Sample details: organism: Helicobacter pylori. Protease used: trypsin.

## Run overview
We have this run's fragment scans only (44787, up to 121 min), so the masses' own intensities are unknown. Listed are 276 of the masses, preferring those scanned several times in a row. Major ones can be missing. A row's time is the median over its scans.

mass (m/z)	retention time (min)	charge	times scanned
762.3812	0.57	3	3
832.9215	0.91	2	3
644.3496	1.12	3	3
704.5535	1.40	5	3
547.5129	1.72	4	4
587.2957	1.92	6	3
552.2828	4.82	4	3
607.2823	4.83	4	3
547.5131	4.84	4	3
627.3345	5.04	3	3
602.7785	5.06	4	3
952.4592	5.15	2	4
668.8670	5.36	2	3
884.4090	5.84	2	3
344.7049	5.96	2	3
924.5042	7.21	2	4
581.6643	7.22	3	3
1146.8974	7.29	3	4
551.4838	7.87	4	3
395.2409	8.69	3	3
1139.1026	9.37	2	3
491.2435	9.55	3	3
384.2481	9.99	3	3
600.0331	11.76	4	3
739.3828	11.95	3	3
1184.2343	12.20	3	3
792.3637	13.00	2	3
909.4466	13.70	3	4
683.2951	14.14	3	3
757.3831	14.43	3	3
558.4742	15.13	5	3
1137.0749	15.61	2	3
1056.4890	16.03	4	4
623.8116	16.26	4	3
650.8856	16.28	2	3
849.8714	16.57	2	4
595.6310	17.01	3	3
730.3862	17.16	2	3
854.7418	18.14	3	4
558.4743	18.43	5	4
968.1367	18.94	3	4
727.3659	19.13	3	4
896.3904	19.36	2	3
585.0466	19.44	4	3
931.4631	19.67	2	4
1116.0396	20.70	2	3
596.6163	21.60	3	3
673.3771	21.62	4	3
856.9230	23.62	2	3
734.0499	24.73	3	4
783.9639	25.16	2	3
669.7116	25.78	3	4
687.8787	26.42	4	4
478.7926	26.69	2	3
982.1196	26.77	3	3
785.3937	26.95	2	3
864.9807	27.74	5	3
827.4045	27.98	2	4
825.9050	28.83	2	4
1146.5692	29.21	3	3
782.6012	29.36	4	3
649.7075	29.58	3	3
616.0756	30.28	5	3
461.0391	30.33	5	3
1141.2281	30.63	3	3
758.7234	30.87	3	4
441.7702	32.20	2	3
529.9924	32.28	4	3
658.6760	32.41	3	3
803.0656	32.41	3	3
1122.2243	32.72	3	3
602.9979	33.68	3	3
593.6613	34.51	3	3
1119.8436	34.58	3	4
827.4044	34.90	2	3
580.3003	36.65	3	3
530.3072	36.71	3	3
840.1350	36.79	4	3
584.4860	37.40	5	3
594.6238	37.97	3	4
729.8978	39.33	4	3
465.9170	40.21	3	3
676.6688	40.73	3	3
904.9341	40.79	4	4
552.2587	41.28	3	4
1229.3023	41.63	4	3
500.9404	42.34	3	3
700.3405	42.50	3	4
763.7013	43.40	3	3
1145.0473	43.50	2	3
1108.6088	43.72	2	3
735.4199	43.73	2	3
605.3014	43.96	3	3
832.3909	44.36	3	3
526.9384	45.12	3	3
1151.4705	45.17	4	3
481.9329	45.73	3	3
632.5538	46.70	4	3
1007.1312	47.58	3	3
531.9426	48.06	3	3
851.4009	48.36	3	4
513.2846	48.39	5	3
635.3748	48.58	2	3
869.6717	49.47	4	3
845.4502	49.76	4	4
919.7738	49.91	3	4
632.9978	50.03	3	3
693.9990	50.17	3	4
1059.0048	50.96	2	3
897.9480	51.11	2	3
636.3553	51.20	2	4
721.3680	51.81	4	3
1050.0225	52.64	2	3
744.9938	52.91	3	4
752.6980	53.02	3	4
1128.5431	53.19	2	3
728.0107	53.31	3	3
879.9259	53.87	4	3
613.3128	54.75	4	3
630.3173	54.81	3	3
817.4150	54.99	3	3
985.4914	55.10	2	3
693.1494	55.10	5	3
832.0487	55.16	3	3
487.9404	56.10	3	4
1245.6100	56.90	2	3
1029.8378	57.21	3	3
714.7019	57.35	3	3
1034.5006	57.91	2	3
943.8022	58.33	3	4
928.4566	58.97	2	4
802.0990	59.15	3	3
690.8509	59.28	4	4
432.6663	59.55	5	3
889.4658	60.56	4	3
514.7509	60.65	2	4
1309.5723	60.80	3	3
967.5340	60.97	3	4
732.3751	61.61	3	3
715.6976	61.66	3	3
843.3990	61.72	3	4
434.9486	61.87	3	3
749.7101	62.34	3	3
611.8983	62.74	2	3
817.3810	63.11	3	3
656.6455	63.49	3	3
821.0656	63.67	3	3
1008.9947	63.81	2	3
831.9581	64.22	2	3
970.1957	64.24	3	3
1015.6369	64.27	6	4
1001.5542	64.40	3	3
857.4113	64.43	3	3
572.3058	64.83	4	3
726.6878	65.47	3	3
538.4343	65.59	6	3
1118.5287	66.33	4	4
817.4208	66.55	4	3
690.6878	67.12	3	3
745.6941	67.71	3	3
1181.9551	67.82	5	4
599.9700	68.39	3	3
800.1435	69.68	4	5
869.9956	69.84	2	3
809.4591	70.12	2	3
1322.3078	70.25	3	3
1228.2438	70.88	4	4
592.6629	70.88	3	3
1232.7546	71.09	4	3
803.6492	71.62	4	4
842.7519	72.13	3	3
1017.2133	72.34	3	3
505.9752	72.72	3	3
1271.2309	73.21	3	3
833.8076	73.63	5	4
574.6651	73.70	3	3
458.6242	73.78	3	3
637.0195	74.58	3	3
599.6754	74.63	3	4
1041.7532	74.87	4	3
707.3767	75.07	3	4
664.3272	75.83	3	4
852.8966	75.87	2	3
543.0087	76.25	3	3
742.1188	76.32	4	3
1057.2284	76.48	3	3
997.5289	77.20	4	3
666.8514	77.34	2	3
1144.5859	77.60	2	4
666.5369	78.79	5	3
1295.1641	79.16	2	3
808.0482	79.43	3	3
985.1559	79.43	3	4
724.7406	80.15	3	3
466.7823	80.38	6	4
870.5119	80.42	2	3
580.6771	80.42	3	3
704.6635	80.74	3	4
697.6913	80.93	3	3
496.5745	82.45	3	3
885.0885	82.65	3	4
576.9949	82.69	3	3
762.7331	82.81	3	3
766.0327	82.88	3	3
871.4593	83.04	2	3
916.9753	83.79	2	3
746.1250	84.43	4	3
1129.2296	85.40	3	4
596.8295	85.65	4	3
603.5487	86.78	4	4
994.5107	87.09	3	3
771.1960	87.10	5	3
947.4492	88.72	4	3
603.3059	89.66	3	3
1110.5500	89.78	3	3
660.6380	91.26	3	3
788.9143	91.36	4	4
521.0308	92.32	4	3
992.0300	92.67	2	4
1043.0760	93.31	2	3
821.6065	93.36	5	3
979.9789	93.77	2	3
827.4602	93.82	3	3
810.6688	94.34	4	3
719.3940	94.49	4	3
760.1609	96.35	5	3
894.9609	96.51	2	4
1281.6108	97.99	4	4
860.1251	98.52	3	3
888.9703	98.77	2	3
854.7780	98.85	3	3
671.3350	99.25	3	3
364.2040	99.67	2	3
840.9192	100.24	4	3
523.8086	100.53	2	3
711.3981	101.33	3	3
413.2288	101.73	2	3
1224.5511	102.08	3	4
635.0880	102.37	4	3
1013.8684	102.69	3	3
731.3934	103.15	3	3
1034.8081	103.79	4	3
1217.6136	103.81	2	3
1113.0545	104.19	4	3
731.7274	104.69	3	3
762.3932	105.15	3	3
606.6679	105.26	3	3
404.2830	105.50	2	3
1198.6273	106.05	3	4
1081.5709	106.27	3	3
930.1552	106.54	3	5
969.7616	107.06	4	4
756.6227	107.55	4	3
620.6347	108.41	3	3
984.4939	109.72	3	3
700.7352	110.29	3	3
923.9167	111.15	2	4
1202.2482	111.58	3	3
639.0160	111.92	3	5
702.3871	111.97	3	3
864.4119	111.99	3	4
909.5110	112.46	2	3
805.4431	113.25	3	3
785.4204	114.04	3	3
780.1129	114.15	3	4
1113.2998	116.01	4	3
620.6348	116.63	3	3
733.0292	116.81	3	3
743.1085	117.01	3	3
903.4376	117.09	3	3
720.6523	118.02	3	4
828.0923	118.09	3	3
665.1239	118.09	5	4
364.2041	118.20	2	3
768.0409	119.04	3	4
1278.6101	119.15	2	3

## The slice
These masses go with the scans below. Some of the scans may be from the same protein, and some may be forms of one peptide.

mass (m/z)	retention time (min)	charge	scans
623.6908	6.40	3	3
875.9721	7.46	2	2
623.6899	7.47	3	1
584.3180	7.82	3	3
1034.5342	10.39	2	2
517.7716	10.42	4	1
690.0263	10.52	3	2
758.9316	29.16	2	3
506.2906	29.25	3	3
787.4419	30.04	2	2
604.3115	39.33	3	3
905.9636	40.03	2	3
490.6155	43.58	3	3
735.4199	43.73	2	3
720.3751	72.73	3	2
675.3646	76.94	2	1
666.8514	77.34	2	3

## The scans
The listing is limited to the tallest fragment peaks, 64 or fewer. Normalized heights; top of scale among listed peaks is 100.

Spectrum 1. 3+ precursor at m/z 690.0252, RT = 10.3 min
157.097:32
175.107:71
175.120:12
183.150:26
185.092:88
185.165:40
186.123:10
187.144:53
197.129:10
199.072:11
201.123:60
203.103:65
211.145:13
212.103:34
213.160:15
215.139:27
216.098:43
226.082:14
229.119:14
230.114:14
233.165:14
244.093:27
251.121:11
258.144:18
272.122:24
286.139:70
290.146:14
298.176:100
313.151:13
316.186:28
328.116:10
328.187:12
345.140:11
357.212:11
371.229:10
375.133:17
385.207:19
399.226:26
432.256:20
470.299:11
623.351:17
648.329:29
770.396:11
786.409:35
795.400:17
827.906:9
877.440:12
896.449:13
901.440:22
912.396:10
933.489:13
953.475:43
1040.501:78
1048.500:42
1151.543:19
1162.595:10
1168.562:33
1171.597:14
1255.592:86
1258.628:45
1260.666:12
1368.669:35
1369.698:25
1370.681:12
Peak assignments:
432.256 → y3
648.329 → y5
795.400 → y6
896.449 → y7
953.475 → y8
1040.501 → y9
1168.562 → y10
1255.592 → y11
1368.669 → y12
933.489 → y17^2+
203.103 → b2
316.186 → b3
258.144 → y2-H2O
1151.543 → y10-NH3
185.092 → b2-H2O
298.176 → b3-H2O
175.107 → a2
185.165 → LV-CO internal
187.144 → TL-CO internal
197.129 → TL-H2O internal
201.123 → LS internal
213.160 → LV internal
215.139 → TL internal
216.098 → SQ internal
272.122 → VDG internal
286.139 → DGL internal
328.187 → LVD internal
371.229 → GLLS internal
385.207 → LVDG internal
399.226 → DGLL internal
Assignment: TTLVDGLLSQSGTFSEREK
Confidence: 0.99
From: Large ribosomal subunit assembly factor BipA (bipA, O25225)

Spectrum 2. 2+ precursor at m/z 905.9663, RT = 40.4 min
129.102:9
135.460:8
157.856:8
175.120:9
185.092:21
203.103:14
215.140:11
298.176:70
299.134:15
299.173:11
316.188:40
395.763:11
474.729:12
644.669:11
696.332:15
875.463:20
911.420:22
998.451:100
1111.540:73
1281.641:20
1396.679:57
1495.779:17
Relative to scan 1, the neutral mass is about 257.14 Da lighter. Recurring here: that scan's b2 and b3. Shifted by that mass: scan 1's y3 to 175.120 (y1 here), y8 to 696.332 (y6 here), y10 to 911.420 (y8 here), y11 to 998.451 (y9 here), y12 to 1111.540 (y10 here).
Peak assignments:
175.120 → y1
696.332 → y6
911.420 → y8
998.451 → y9
1111.540 → y10
1281.641 → y12
1396.679 → y13
203.103 → b2
316.188 → b3
185.092 → b2-H2O
298.176 → b3-H2O
215.140 → TL internal
Assignment: TTLVDGLLSQSGTFSER
Confidence: 0.99
From: Large ribosomal subunit assembly factor BipA (bipA, O25225)

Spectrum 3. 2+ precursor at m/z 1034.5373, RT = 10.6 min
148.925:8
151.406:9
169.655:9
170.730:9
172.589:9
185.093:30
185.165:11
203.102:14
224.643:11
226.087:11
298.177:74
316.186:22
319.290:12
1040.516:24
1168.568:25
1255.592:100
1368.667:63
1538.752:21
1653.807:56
Same neutral mass as scan 1, in a different charge state and at about the same time. Shared peaks include scan 1's b2, b3, y9, y10, y11 and y12.
Peak assignments:
1040.516 → y9
1168.568 → y10
1255.592 → y11
1368.667 → y12
1538.752 → y14
1653.807 → y15
203.102 → b2
316.186 → b3
185.093 → b2-H2O
298.177 → b3-H2O
Assignment: TTLVDGLLSQSGTFSEREK
Confidence: 0.90
From: Large ribosomal subunit assembly factor BipA (bipA, O25225)

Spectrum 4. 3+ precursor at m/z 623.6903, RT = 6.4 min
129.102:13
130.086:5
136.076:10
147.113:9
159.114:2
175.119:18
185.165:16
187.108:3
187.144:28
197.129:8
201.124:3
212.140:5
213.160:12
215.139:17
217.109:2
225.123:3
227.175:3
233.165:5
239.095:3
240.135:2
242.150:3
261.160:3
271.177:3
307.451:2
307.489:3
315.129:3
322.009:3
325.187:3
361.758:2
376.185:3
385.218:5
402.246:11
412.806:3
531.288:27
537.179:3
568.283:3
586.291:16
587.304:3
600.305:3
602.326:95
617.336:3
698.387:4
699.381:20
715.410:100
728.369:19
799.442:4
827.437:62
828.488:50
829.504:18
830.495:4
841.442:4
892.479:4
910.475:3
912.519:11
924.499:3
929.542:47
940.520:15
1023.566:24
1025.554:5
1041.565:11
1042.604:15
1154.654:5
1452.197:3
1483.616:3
Peak assignments:
175.119 → y1
402.246 → y3
531.288 → y4
602.326 → y5
715.410 → y6
828.488 → y7
929.542 → y8
187.108 → b2
586.291 → b6
699.381 → b7
827.437 → b8
940.520 → b9
1041.565 → b10
1154.654 → b11
271.177 → y2-NH3
385.218 → y3-NH3
698.387 → y6-NH3
912.519 → y8-NH3
568.283 → b6-H2O
1023.566 → b10-H2O
159.114 → a2
799.442 → a8
187.144 → IT-CO internal
197.129 → IT-H2O internal
215.139 → IT internal
227.175 → IL internal
242.150 → LQ internal
315.129 → AEN internal
Assignment: VSGRGELQITILAENLR
Confidence: 0.99
From: Large ribosomal subunit assembly factor BipA (bipA, O25225)

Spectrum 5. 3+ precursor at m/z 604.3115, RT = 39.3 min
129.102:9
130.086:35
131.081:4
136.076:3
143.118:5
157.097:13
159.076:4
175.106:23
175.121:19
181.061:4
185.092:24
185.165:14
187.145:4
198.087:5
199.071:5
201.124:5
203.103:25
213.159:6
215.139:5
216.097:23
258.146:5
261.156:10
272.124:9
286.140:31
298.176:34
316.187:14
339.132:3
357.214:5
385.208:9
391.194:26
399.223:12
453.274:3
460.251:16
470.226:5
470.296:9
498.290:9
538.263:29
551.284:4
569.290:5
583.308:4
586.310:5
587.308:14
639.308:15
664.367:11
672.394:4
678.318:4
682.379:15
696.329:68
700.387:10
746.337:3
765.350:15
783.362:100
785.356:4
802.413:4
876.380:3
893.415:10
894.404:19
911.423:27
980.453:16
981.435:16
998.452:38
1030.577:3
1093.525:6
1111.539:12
Same neutral mass as scan 2, at another charge. Recurring here: scan 2's b2, b3, y1, y6, y8, y9 and y10.
Peak assignments:
175.121 → y1
391.194 → y3
538.263 → y4
639.308 → y5
696.329 → y6
783.362 → y7
911.423 → y8
998.452 → y9
1111.539 → y10
203.103 → b2
316.187 → b3
587.308 → b6
700.387 → b7
678.318 → y6-H2O
765.350 → y7-H2O
893.415 → y8-H2O
894.404 → y8-NH3
981.435 → y9-NH3
1093.525 → y10-H2O
185.092 → b2-H2O
298.176 → b3-H2O
569.290 → b6-H2O
682.379 → b7-H2O
175.106 → a2
672.394 → a7
131.081 → GT-CO internal
159.076 → GT internal
185.165 → LV-CO internal
187.145 → TL-CO internal
198.087 → SQ-H2O internal
201.124 → LS internal
213.159 → LV internal
215.139 → TL internal
216.097 → SQ internal
272.124 → VDG internal
286.140 → DGL internal
385.208 → LVDG internal
399.223 → DGLL internal
Assignment: TTLVDGLLSQSGTFSER
Confidence: 0.99
From: Large ribosomal subunit assembly factor BipA (bipA, O25225)

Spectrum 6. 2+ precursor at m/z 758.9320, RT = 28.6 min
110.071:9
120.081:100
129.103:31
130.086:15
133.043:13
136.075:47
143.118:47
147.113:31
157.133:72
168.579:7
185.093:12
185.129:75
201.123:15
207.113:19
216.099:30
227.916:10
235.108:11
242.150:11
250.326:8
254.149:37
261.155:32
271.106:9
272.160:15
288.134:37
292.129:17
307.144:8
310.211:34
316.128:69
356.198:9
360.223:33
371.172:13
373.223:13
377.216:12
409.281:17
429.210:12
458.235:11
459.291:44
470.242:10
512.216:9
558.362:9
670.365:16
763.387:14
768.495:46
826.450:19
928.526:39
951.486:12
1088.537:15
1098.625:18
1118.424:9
Peak assignments:
147.113 → y1
261.155 → y2
360.223 → y3
459.291 → y4
558.362 → y5
768.495 → y7
928.526 → y8
1098.625 → y10
185.129 → b2
272.160 → b3
129.103 → y1-H2O
130.086 → y1-NH3
254.149 → b3-H2O
458.235 → b5-H2O
157.133 → a2
201.123 → LS internal
207.113 → SF-CO internal
235.108 → SF internal
292.129 → SFG internal
310.211 → PIV internal
371.172 → IC[+57.0215]P internal
409.281 → PIVV internal
470.242 → C[+57.0215]PIV internal
120.081 → imm. F
133.043 → imm. C(cam)
Assignment: ALSFGIC[+57.0215]PIVVVNK
Confidence: 0.99
From: Large ribosomal subunit assembly factor BipA (bipA, O25225)

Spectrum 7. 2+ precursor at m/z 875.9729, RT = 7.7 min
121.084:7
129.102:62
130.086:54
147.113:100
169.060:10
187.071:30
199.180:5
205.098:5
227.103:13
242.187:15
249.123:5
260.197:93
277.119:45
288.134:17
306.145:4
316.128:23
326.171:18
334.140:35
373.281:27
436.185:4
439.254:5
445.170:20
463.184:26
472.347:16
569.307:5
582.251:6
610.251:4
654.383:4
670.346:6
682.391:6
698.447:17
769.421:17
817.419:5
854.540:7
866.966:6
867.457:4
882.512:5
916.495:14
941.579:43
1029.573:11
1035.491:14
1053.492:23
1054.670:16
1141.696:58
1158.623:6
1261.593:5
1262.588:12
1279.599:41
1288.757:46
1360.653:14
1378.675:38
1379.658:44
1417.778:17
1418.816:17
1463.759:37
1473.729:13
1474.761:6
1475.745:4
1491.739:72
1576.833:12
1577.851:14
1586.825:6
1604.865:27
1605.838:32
Peak assignments:
147.113 → y1
260.197 → y2
373.281 → y3
472.347 → y4
698.447 → y6
854.540 → y7
941.579 → y8
1054.670 → y9
1141.696 → y10
1288.757 → y11
187.071 → b2
334.140 → b3
463.184 → b4
610.251 → b5
1053.492 → b9
1279.599 → b11
1378.675 → b12
1491.739 → b13
129.102 → y1-H2O
130.086 → y1-NH3
242.187 → y2-H2O
1604.865 → y14-NH3
169.060 → b2-H2O
316.128 → b3-H2O
445.170 → b4-H2O
1035.491 → b9-H2O
1261.593 → b11-H2O
1262.588 → b11-NH3
1360.653 → b12-H2O
1473.729 → b13-H2O
1586.825 → b14-H2O
306.145 → a3
1463.759 → a13
866.966 → precursor-H2O^2+
867.457 → precursor-NH3^2+
205.098 → GF internal
227.103 → PE internal
249.123 → FE-CO internal
277.119 → FE internal
326.171 → PEV internal
439.254 → PEVI internal
Assignment: EGFEFSISRPEVIIK
Confidence: 0.99
From: Large ribosomal subunit assembly factor BipA (bipA, O25225)

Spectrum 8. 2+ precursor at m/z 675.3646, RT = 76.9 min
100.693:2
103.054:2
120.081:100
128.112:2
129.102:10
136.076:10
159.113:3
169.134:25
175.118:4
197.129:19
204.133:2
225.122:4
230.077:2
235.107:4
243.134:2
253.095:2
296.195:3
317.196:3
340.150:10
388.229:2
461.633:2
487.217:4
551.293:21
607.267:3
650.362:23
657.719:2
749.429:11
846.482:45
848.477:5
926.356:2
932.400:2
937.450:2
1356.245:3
Peak assignments:
175.118 → y1
317.196 → y3
388.229 → y4
551.293 → y5
650.362 → y6
749.429 → y7
846.482 → y8
225.122 → b2-NH3
340.150 → b3-NH3
487.217 → b4-NH3
169.134 → PV-CO internal
197.129 → PV internal
235.107 → YA internal
296.195 → PVV internal
120.081 → imm. F
136.076 → imm. Y
Assignment: QLDFPVVYAAAR
Confidence: 0.99
From: Large ribosomal subunit assembly factor BipA (bipA, O25225)

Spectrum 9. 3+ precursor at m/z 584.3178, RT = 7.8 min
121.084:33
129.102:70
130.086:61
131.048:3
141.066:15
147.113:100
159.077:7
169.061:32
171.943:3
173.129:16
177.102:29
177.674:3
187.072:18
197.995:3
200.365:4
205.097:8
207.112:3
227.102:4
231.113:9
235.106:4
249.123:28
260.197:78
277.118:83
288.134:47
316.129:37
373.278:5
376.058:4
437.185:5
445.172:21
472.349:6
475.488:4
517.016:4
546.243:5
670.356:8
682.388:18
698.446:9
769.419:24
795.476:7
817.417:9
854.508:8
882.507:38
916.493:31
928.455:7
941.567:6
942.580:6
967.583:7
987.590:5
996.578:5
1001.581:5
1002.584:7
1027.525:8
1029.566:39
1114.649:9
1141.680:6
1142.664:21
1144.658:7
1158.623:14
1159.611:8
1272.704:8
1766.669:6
Same neutral mass as scan 7, at another charge and at about the same time. The peaks in common include that scan's b2, y1, y2, y3, y4, y6, y8 and y10.
Peak assignments:
147.113 → y1
260.197 → y2
373.278 → y3
472.349 → y4
698.446 → y6
941.567 → y8
1141.680 → y10
187.072 → b2
129.102 → y1-H2O
130.086 → y1-NH3
169.061 → b2-H2O
316.129 → b3-H2O
445.172 → b4-H2O
159.077 → a2
Assignment: EGFEFSISRPEVIIK
Confidence: 0.99
From: Large ribosomal subunit assembly factor BipA (bipA, O25225)

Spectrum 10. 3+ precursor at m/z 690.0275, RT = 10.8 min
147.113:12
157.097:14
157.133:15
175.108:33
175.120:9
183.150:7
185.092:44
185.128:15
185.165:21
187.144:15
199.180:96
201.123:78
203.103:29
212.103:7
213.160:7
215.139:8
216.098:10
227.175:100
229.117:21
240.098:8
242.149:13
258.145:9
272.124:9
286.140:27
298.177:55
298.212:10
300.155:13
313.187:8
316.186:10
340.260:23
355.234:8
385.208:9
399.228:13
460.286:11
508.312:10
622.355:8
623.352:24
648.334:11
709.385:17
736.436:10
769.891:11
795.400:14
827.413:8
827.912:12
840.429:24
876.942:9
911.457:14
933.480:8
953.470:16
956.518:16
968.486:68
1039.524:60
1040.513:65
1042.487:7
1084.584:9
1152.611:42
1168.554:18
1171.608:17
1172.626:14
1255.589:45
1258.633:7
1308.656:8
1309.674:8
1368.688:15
The same neutral mass as scan 3, in a different charge state and at about the same time. Recurring here: that scan's b2, b3, y9, y10, y11 and y12.
Peak assignments:
147.113 → y1
648.334 → y5
795.400 → y6
953.470 → y8
1040.513 → y9
1168.554 → y10
1255.589 → y11
1368.688 → y12
769.891 → y14^2+
827.413 → y15^2+
876.942 → y16^2+
933.480 → y17^2+
203.103 → b2
316.186 → b3
1172.626 → b12
258.145 → y2-H2O
185.092 → b2-H2O
298.177 → b3-H2O
175.108 → a2
272.124 → VDG internal
286.140 → DGL internal
385.208 → LVDG internal
827.912 → y15^2+ 13C
Assignment: TTLVDGLLSQSGTFSEREK
Confidence: 0.90
From: Large ribosomal subunit assembly factor BipA (bipA, O25225)

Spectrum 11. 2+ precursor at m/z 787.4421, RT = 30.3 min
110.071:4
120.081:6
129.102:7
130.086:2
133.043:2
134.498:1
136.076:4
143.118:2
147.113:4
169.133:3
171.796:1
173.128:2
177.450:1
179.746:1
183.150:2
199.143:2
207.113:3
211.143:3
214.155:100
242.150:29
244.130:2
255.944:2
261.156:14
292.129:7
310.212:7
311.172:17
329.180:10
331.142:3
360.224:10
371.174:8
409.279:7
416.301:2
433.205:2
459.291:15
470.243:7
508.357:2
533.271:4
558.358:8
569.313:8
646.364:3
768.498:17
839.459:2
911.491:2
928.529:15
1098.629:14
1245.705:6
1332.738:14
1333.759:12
Compared with scan 6, the neutral mass is about 57.02 Da heavier. Shared peaks include scan 6's y1, y2, y3, y4, y5, y7, y8 and y10. Shifted by that mass: that scan's b2 to 242.150, b3 to 329.180.
Peak assignments:
147.113 → y1
261.156 → y2
360.224 → y3
459.291 → y4
558.358 → y5
768.498 → y7
928.529 → y8
1098.629 → y10
1245.705 → y11
1332.738 → y12
242.150 → b2
329.180 → b3
533.271 → b5
646.364 → b6
129.102 → y1-H2O
130.086 → y1-NH3
244.130 → y2-NH3
911.491 → y8-NH3
311.172 → b3-H2O
214.155 → a2
183.150 → PI-CO internal
199.143 → VV internal
211.143 → PI internal
292.129 → SFG internal
310.212 → PIV internal
331.142 → GIC[+57.0215] internal
371.174 → IC[+57.0215]P internal
409.279 → PIVV internal
470.243 → C[+57.0215]PIV internal
120.081 → imm. F
133.043 → imm. C(cam)
Assignment: [+57.0215]-ALSFGIC[+57.0215]PIVVVNK
Confidence: 0.65
Competing matches: other (confidence 0.35)
From: Large ribosomal subunit assembly factor BipA (bipA, O25225), if the peptide is right

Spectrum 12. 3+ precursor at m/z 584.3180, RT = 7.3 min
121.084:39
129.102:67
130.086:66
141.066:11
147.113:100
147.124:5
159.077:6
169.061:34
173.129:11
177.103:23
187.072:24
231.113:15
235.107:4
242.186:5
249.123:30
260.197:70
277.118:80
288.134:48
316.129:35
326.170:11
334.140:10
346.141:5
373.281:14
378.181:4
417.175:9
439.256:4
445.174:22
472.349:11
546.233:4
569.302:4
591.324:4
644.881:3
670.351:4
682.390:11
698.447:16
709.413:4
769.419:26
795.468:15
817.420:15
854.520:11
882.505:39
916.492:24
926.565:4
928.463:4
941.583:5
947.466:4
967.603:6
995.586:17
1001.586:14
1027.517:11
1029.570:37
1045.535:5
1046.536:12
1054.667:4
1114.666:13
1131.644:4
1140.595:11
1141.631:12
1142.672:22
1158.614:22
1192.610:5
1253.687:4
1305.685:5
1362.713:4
The same precursor as scan 9. The peaks in common include scan 9's b2, y1, y2, y3, y4, y6 and y8.
Peak assignments:
147.113 → y1
260.197 → y2
373.281 → y3
472.349 → y4
698.447 → y6
941.583 → y8
1054.667 → y9
644.881 → y11^2+
709.413 → y12^2+
187.072 → b2
334.140 → b3
129.102 → y1-H2O
130.086 → y1-NH3
242.186 → y2-H2O
169.061 → b2-H2O
316.129 → b3-H2O
445.174 → b4-H2O
159.077 → a2
326.170 → PEV internal
439.256 → PEVI internal
Assignment: EGFEFSISRPEVIIK
Confidence: 0.99
From: Large ribosomal subunit assembly factor BipA (bipA, O25225)

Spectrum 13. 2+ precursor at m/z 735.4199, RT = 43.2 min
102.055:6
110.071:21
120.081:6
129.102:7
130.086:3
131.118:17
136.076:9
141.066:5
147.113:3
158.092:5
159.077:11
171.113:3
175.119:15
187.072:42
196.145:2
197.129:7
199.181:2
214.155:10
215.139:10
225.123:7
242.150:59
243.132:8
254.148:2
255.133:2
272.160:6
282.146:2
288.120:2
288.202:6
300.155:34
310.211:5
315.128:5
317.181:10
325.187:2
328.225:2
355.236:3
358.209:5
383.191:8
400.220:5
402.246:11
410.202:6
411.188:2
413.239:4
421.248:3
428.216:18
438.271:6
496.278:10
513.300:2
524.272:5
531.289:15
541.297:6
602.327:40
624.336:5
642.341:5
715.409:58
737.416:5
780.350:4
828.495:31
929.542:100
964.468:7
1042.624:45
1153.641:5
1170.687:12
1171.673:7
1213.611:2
Relative to scan 4, the neutral mass is about 399.22 Da lighter. Shared peaks include scan 4's y1, y3, y4, y5, y6, y7 and y8. Moved by the same mass: scan 4's b6 to 187.072 (b2 here), b7 to 300.155 (b3 here), b8 to 428.216 (b4 here), b9 to 541.297 (b5 here), b10 to 642.341 (b6 here).
Peak assignments:
175.119 → y1
288.202 → y2
402.246 → y3
531.289 → y4
602.327 → y5
715.409 → y6
358.209 → y6^2+
828.495 → y7
929.542 → y8
1042.624 → y9
1170.687 → y10
187.072 → b2
300.155 → b3
428.216 → b4
541.297 → b5
642.341 → b6
158.092 → y1-NH3
513.300 → y9-NH3^2+
282.146 → b3-H2O
410.202 → b4-H2O
411.188 → b4-NH3
524.272 → b5-NH3
624.336 → b6-H2O
737.416 → b7-H2O
159.077 → a2
272.160 → a3
400.220 → a4
197.129 → IT-H2O internal
214.155 → LQ-CO internal
215.139 → IT internal
225.123 → EL-H2O internal
242.150 → LQ internal
243.132 → EL internal
310.211 → ITI-H2O internal
315.128 → AEN internal
328.225 → ITI internal
355.236 → LQI internal
102.055 → imm. E
Assignment: GELQITILAENLR
Confidence: 0.99
From: Large ribosomal subunit assembly factor BipA (bipA, O25225)

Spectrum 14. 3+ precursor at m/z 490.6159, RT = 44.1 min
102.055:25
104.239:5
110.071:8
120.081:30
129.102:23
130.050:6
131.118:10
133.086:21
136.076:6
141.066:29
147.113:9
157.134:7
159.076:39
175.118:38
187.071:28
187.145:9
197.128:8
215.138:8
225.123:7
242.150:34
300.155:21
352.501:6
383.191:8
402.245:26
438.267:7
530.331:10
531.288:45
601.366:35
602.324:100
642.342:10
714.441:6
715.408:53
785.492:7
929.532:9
The same neutral mass as scan 13, in a different charge state. Recurring here: that scan's b3, b6, y1, y3, y4, y5, y6 and y8.
Peak assignments:
175.118 → y1
402.245 → y3
531.288 → y4
602.324 → y5
715.408 → y6
929.532 → y8
187.071 → b2
300.155 → b3
642.342 → b6
159.076 → a2
187.145 → IT-CO internal
197.128 → IT-H2O internal
215.138 → IT internal
242.150 → LQ internal
102.055 → imm. E
Assignment: GELQITILAENLR
Confidence: 0.99
From: Large ribosomal subunit assembly factor BipA (bipA, O25225)

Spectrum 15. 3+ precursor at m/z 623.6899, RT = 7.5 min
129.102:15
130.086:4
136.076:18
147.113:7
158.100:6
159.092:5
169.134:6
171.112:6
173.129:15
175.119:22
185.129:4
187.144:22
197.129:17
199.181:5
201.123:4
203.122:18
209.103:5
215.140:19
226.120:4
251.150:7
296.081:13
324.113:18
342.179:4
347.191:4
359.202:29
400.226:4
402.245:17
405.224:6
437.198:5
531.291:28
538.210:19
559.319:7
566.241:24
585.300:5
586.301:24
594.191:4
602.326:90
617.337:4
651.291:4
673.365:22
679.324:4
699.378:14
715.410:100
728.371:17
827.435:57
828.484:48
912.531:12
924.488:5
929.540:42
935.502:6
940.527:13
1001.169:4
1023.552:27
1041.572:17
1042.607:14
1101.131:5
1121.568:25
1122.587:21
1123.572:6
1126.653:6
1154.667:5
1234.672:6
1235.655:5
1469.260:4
The same precursor as scan 4. Recurring here: that scan's b11, y1, y3, y4, y5, y6, y7 and y8.
Peak assignments:
175.119 → y1
402.245 → y3
531.291 → y4
602.326 → y5
715.410 → y6
828.484 → y7
929.540 → y8
1042.607 → y9
400.226 → b4
586.301 → b6
699.378 → b7
827.435 → b8
940.527 → b9
1041.572 → b10
1154.667 → b11
585.300 → y5-NH3
912.531 → y8-NH3
226.120 → b3-H2O
405.224 → b8-H2O^2+
1023.552 → b10-H2O
1126.653 → a11
185.129 → LA internal
187.144 → IT-CO internal
197.129 → IT-H2O internal
215.140 → IT internal
Assignment: VSGRGELQITILAENLR
Confidence: 0.99
From: Large ribosomal subunit assembly factor BipA (bipA, O25225)

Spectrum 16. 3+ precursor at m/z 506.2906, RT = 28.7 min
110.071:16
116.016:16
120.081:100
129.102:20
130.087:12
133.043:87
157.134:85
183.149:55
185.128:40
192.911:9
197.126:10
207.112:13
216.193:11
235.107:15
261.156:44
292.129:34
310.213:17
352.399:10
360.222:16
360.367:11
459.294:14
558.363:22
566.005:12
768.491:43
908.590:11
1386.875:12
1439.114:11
The same neutral mass as scan 6, at another charge and at about the same time. Recurring here: that scan's b2, y2, y3, y4, y5 and y7.
Peak assignments:
261.156 → y2
360.222 → y3
459.294 → y4
558.363 → y5
768.491 → y7
185.128 → b2
129.102 → y1-H2O
130.087 → y1-NH3
157.134 → a2
207.112 → SF-CO internal
235.107 → SF internal
292.129 → SFG internal
310.213 → PIV internal
120.081 → imm. F
133.043 → imm. C(cam)
Assignment: ALSFGIC[+57.0215]PIVVVNK
Confidence: 0.90
From: Large ribosomal subunit assembly factor BipA (bipA, O25225)

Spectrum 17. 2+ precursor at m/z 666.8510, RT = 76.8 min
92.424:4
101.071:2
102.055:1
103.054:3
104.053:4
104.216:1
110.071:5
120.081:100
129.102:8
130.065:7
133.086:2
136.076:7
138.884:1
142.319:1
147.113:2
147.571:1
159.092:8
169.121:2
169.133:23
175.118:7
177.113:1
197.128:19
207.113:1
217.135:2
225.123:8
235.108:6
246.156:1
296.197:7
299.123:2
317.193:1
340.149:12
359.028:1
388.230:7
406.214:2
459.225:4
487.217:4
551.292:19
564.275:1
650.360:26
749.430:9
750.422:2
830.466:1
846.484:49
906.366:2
Relative to scan 8, the neutral mass is about 17.03 Da lighter. Shared peaks include scan 8's y1, y3, y4, y5, y6, y7 and y8.
Peak assignments:
175.118 → y1
246.156 → y2
317.193 → y3
388.230 → y4
551.292 → y5
650.360 → y6
749.430 → y7
846.484 → y8
225.123 → b2
340.149 → b3
487.217 → b4
207.113 → b2-H2O
197.128 → a2
459.225 → a4
235.108 → YA internal
296.197 → PVV internal
101.071 → imm. Q
120.081 → imm. F
136.076 → imm. Y
Assignment: [-17.0265]-QLDFPVVYAAAR
Confidence: 0.99
From: Large ribosomal subunit assembly factor BipA (bipA, O25225)

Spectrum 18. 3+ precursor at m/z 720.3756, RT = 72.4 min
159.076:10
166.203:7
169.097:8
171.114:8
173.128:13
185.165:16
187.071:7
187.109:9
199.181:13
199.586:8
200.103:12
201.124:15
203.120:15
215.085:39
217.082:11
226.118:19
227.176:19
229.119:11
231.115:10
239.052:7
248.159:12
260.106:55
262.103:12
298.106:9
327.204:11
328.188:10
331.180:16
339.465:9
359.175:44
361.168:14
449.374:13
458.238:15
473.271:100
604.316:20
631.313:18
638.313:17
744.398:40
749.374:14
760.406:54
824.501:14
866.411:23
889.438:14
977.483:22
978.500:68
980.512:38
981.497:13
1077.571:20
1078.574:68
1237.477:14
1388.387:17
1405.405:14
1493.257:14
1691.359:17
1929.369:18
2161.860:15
Peak assignments:
248.159 → y2
473.271 → y4
604.316 → y5
760.406 → y7
889.438 → y8
631.313 → b6
744.398 → b7
328.188 → LVD internal
Assignment: M[+15.9949]VDGVLLLVDAQEGVMPQTK
Confidence: 0.90
From: Large ribosomal subunit assembly factor BipA (bipA, O25225)

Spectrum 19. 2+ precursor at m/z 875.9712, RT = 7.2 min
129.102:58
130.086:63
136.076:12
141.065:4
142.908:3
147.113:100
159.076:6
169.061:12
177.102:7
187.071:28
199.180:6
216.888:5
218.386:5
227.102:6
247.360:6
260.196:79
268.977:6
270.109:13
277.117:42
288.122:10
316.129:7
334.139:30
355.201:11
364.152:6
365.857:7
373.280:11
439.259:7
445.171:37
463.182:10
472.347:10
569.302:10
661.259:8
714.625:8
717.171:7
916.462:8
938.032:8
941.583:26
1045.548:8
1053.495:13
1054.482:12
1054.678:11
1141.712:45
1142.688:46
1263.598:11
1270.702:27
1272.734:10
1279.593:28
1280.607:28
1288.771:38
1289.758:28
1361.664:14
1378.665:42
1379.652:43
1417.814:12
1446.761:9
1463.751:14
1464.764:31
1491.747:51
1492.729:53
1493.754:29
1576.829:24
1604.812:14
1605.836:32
The same precursor as scan 7. Shared peaks include scan 7's b12, b13, y1, y2, y3, y4, y8 and y11.
Peak assignments:
147.113 → y1
260.196 → y2
373.280 → y3
472.347 → y4
941.583 → y8
1288.771 → y11
1417.814 → y12
187.071 → b2
334.139 → b3
463.182 → b4
1053.495 → b9
1279.593 → b11
1378.665 → b12
1491.747 → b13
129.102 → y1-H2O
130.086 → y1-NH3
169.061 → b2-H2O
316.129 → b3-H2O
445.171 → b4-H2O
159.076 → a2
1463.751 → a13
227.102 → PE internal
277.117 → FE internal
364.152 → EFS internal
1280.607 → b11 13C
Assignment: EGFEFSISRPEVIIK
Confidence: 0.99
From: Large ribosomal subunit assembly factor BipA (bipA, O25225)

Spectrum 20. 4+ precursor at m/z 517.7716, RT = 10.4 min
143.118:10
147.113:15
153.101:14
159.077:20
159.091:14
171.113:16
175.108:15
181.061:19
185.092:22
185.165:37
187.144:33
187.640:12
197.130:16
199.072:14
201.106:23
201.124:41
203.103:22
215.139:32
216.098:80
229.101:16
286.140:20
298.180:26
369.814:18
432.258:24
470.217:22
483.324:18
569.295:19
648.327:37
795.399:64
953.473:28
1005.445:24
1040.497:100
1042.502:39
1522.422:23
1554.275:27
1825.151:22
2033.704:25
Same neutral mass as scan 10, in a different charge state and at about the same time. Shared peaks include scan 10's b2, y1, y5, y6, y8 and y9.
Peak assignments:
147.113 → y1
432.258 → y3
648.327 → y5
795.399 → y6
953.473 → y8
1040.497 → y9
203.103 → b2
185.092 → b2-H2O
298.180 → b3-H2O
569.295 → b6-H2O
175.108 → a2
286.140 → DGL internal
Assignment: TTLVDGLLSQSGTFSEREK
Confidence: 0.90
From: Large ribosomal subunit assembly factor BipA (bipA, O25225)

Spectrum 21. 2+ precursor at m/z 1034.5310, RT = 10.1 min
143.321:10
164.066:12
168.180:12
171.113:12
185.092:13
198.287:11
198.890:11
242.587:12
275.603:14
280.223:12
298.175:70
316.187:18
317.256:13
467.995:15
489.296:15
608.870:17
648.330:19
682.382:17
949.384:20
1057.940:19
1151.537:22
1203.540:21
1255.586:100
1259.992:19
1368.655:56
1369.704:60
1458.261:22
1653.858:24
The same neutral mass as scan 1, in a different charge state and at about the same time. Shared peaks include that scan's b3, y5, y11 and y12.
Peak assignments:
648.330 → y5
1255.586 → y11
1368.655 → y12
316.187 → b3
1151.537 → y10-NH3
185.092 → b2-H2O
298.175 → b3-H2O
682.382 → b7-H2O
171.113 → GL internal
Assignment: TTLVDGLLSQSGTFSEREK
Confidence: 0.60
Competing matches: other (confidence 0.40)
From: Large ribosomal subunit assembly factor BipA (bipA, O25225), if the peptide is right

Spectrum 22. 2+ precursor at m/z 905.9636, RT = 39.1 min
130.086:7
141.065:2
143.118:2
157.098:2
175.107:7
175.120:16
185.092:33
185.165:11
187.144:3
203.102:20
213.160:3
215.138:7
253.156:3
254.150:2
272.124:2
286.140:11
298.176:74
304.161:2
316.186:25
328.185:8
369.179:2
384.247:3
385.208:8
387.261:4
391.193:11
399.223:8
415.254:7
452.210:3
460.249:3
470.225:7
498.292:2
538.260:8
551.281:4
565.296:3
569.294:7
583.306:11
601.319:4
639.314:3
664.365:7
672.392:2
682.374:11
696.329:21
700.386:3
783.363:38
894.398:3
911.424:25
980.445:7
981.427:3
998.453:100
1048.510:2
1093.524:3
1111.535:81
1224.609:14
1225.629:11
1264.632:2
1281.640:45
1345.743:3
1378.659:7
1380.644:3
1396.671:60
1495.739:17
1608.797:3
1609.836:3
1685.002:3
Same neutral mass as scan 5, at another charge and at about the same time. Shared peaks include that scan's y3, y4, y5, y6, y7, y8, y9 and y10.
Peak assignments:
175.120 → y1
304.161 → y2
391.193 → y3
538.260 → y4
639.314 → y5
696.329 → y6
783.363 → y7
911.424 → y8
998.453 → y9
1111.535 → y10
1224.609 → y11
1281.640 → y12
1396.671 → y13
1495.739 → y14
203.102 → b2
316.186 → b3
415.254 → b4
700.386 → b7
894.398 → y8-NH3
980.445 → y9-H2O
981.427 → y9-NH3
1093.524 → y10-H2O
1378.659 → y13-H2O
185.092 → b2-H2O
298.176 → b3-H2O
569.294 → b6-H2O
682.374 → b7-H2O
175.107 → a2
387.261 → a4
672.392 → a7
185.165 → LV-CO internal
187.144 → TL-CO internal
213.160 → LV internal
215.138 → TL internal
272.124 → VDG internal
286.140 → DGL internal
328.185 → LVD internal
385.208 → LVDG internal
399.223 → DGLL internal
Assignment: TTLVDGLLSQSGTFSER
Confidence: 0.99
From: Large ribosomal subunit assembly factor BipA (bipA, O25225)

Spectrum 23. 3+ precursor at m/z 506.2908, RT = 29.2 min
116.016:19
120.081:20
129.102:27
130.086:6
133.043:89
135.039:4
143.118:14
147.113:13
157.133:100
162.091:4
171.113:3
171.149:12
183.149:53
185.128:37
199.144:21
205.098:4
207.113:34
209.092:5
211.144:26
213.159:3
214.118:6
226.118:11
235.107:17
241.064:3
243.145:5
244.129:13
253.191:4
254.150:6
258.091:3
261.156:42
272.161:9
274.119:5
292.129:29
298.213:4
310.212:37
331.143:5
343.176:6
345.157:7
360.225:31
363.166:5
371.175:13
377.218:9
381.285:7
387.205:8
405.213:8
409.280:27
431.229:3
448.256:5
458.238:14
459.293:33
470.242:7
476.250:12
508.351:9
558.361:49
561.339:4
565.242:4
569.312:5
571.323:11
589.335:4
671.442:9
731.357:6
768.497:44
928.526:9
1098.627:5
Same precursor as scan 16. The peaks in common include that scan's b2, y2, y3, y4, y5 and y7.
Peak assignments:
147.113 → y1
261.156 → y2
360.225 → y3
459.293 → y4
558.361 → y5
671.442 → y6
768.497 → y7
928.526 → y8
1098.627 → y10
185.128 → b2
272.161 → b3
476.250 → b5
589.335 → b6
129.102 → y1-H2O
130.086 → y1-NH3
243.145 → y2-H2O
244.129 → y2-NH3
254.150 → b3-H2O
458.238 → b5-H2O
571.323 → b6-H2O
731.357 → b7-H2O
157.133 → a2
448.256 → a5
561.339 → a6
143.118 → GI-CO internal
171.113 → GI internal
171.149 → VV-CO internal
183.149 → PI-CO internal
199.144 → VV internal
205.098 → FG internal
207.113 → SF-CO internal
211.144 → PI internal
213.159 → IV internal
214.118 → VN internal
235.107 → SF internal
258.091 → C[+57.0215]P internal
274.119 → IC[+57.0215] internal
292.129 → SFG internal
298.213 → VVV internal
310.212 → PIV internal
331.143 → GIC[+57.0215] internal
371.175 → IC[+57.0215]P internal
405.213 → LSFG internal
409.280 → PIVV internal
470.242 → C[+57.0215]PIV internal
508.351 → PIVVV internal
120.081 → imm. F
133.043 → imm. C(cam)
Assignment: ALSFGIC[+57.0215]PIVVVNK
Confidence: 0.99
From: Large ribosomal subunit assembly factor BipA (bipA, O25225)

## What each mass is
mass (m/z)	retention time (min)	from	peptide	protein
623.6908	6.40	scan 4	VSGRGELQITILAENLR	bipA
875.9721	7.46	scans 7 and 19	EGFEFSISRPEVIIK	bipA
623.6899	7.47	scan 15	VSGRGELQITILAENLR	bipA
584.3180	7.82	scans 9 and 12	EGFEFSISRPEVIIK	bipA
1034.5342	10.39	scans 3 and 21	TTLVDGLLSQSGTFSEREK	bipA
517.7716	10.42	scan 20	TTLVDGLLSQSGTFSEREK	bipA
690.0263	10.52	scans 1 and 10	TTLVDGLLSQSGTFSEREK	bipA
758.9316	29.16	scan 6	ALSFGIC[+57.0215]PIVVVNK	bipA
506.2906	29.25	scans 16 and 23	ALSFGIC[+57.0215]PIVVVNK	bipA
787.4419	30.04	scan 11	[+57.0215]-ALSFGIC[+57.0215]PIVVVNK (uncertain)	bipA, if the peptide is right
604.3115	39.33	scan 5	TTLVDGLLSQSGTFSER	bipA
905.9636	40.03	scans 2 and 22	TTLVDGLLSQSGTFSER	bipA
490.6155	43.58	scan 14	GELQITILAENLR	bipA
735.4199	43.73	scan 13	GELQITILAENLR	bipA
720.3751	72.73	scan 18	M[+15.9949]VDGVLLLVDAQEGVMPQTK	bipA
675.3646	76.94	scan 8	QLDFPVVYAAAR	bipA
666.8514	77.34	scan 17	[-17.0265]-QLDFPVVYAAAR	bipA

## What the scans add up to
- Scans 1, 2, 3, 4, 5, 6, 7, 8, 9, 10, 12, 13, 14, 15, 16, 17, 18, 19, 20, 22 and 23: 8 peptides of Large ribosomal subunit assembly factor BipA (bipA, O25225). These scans cover residues 18-36, 90-109, 115-128, 156-167, 356-372 and 374-388 of its 599 residues. Scans 11 and 21 may belong here too.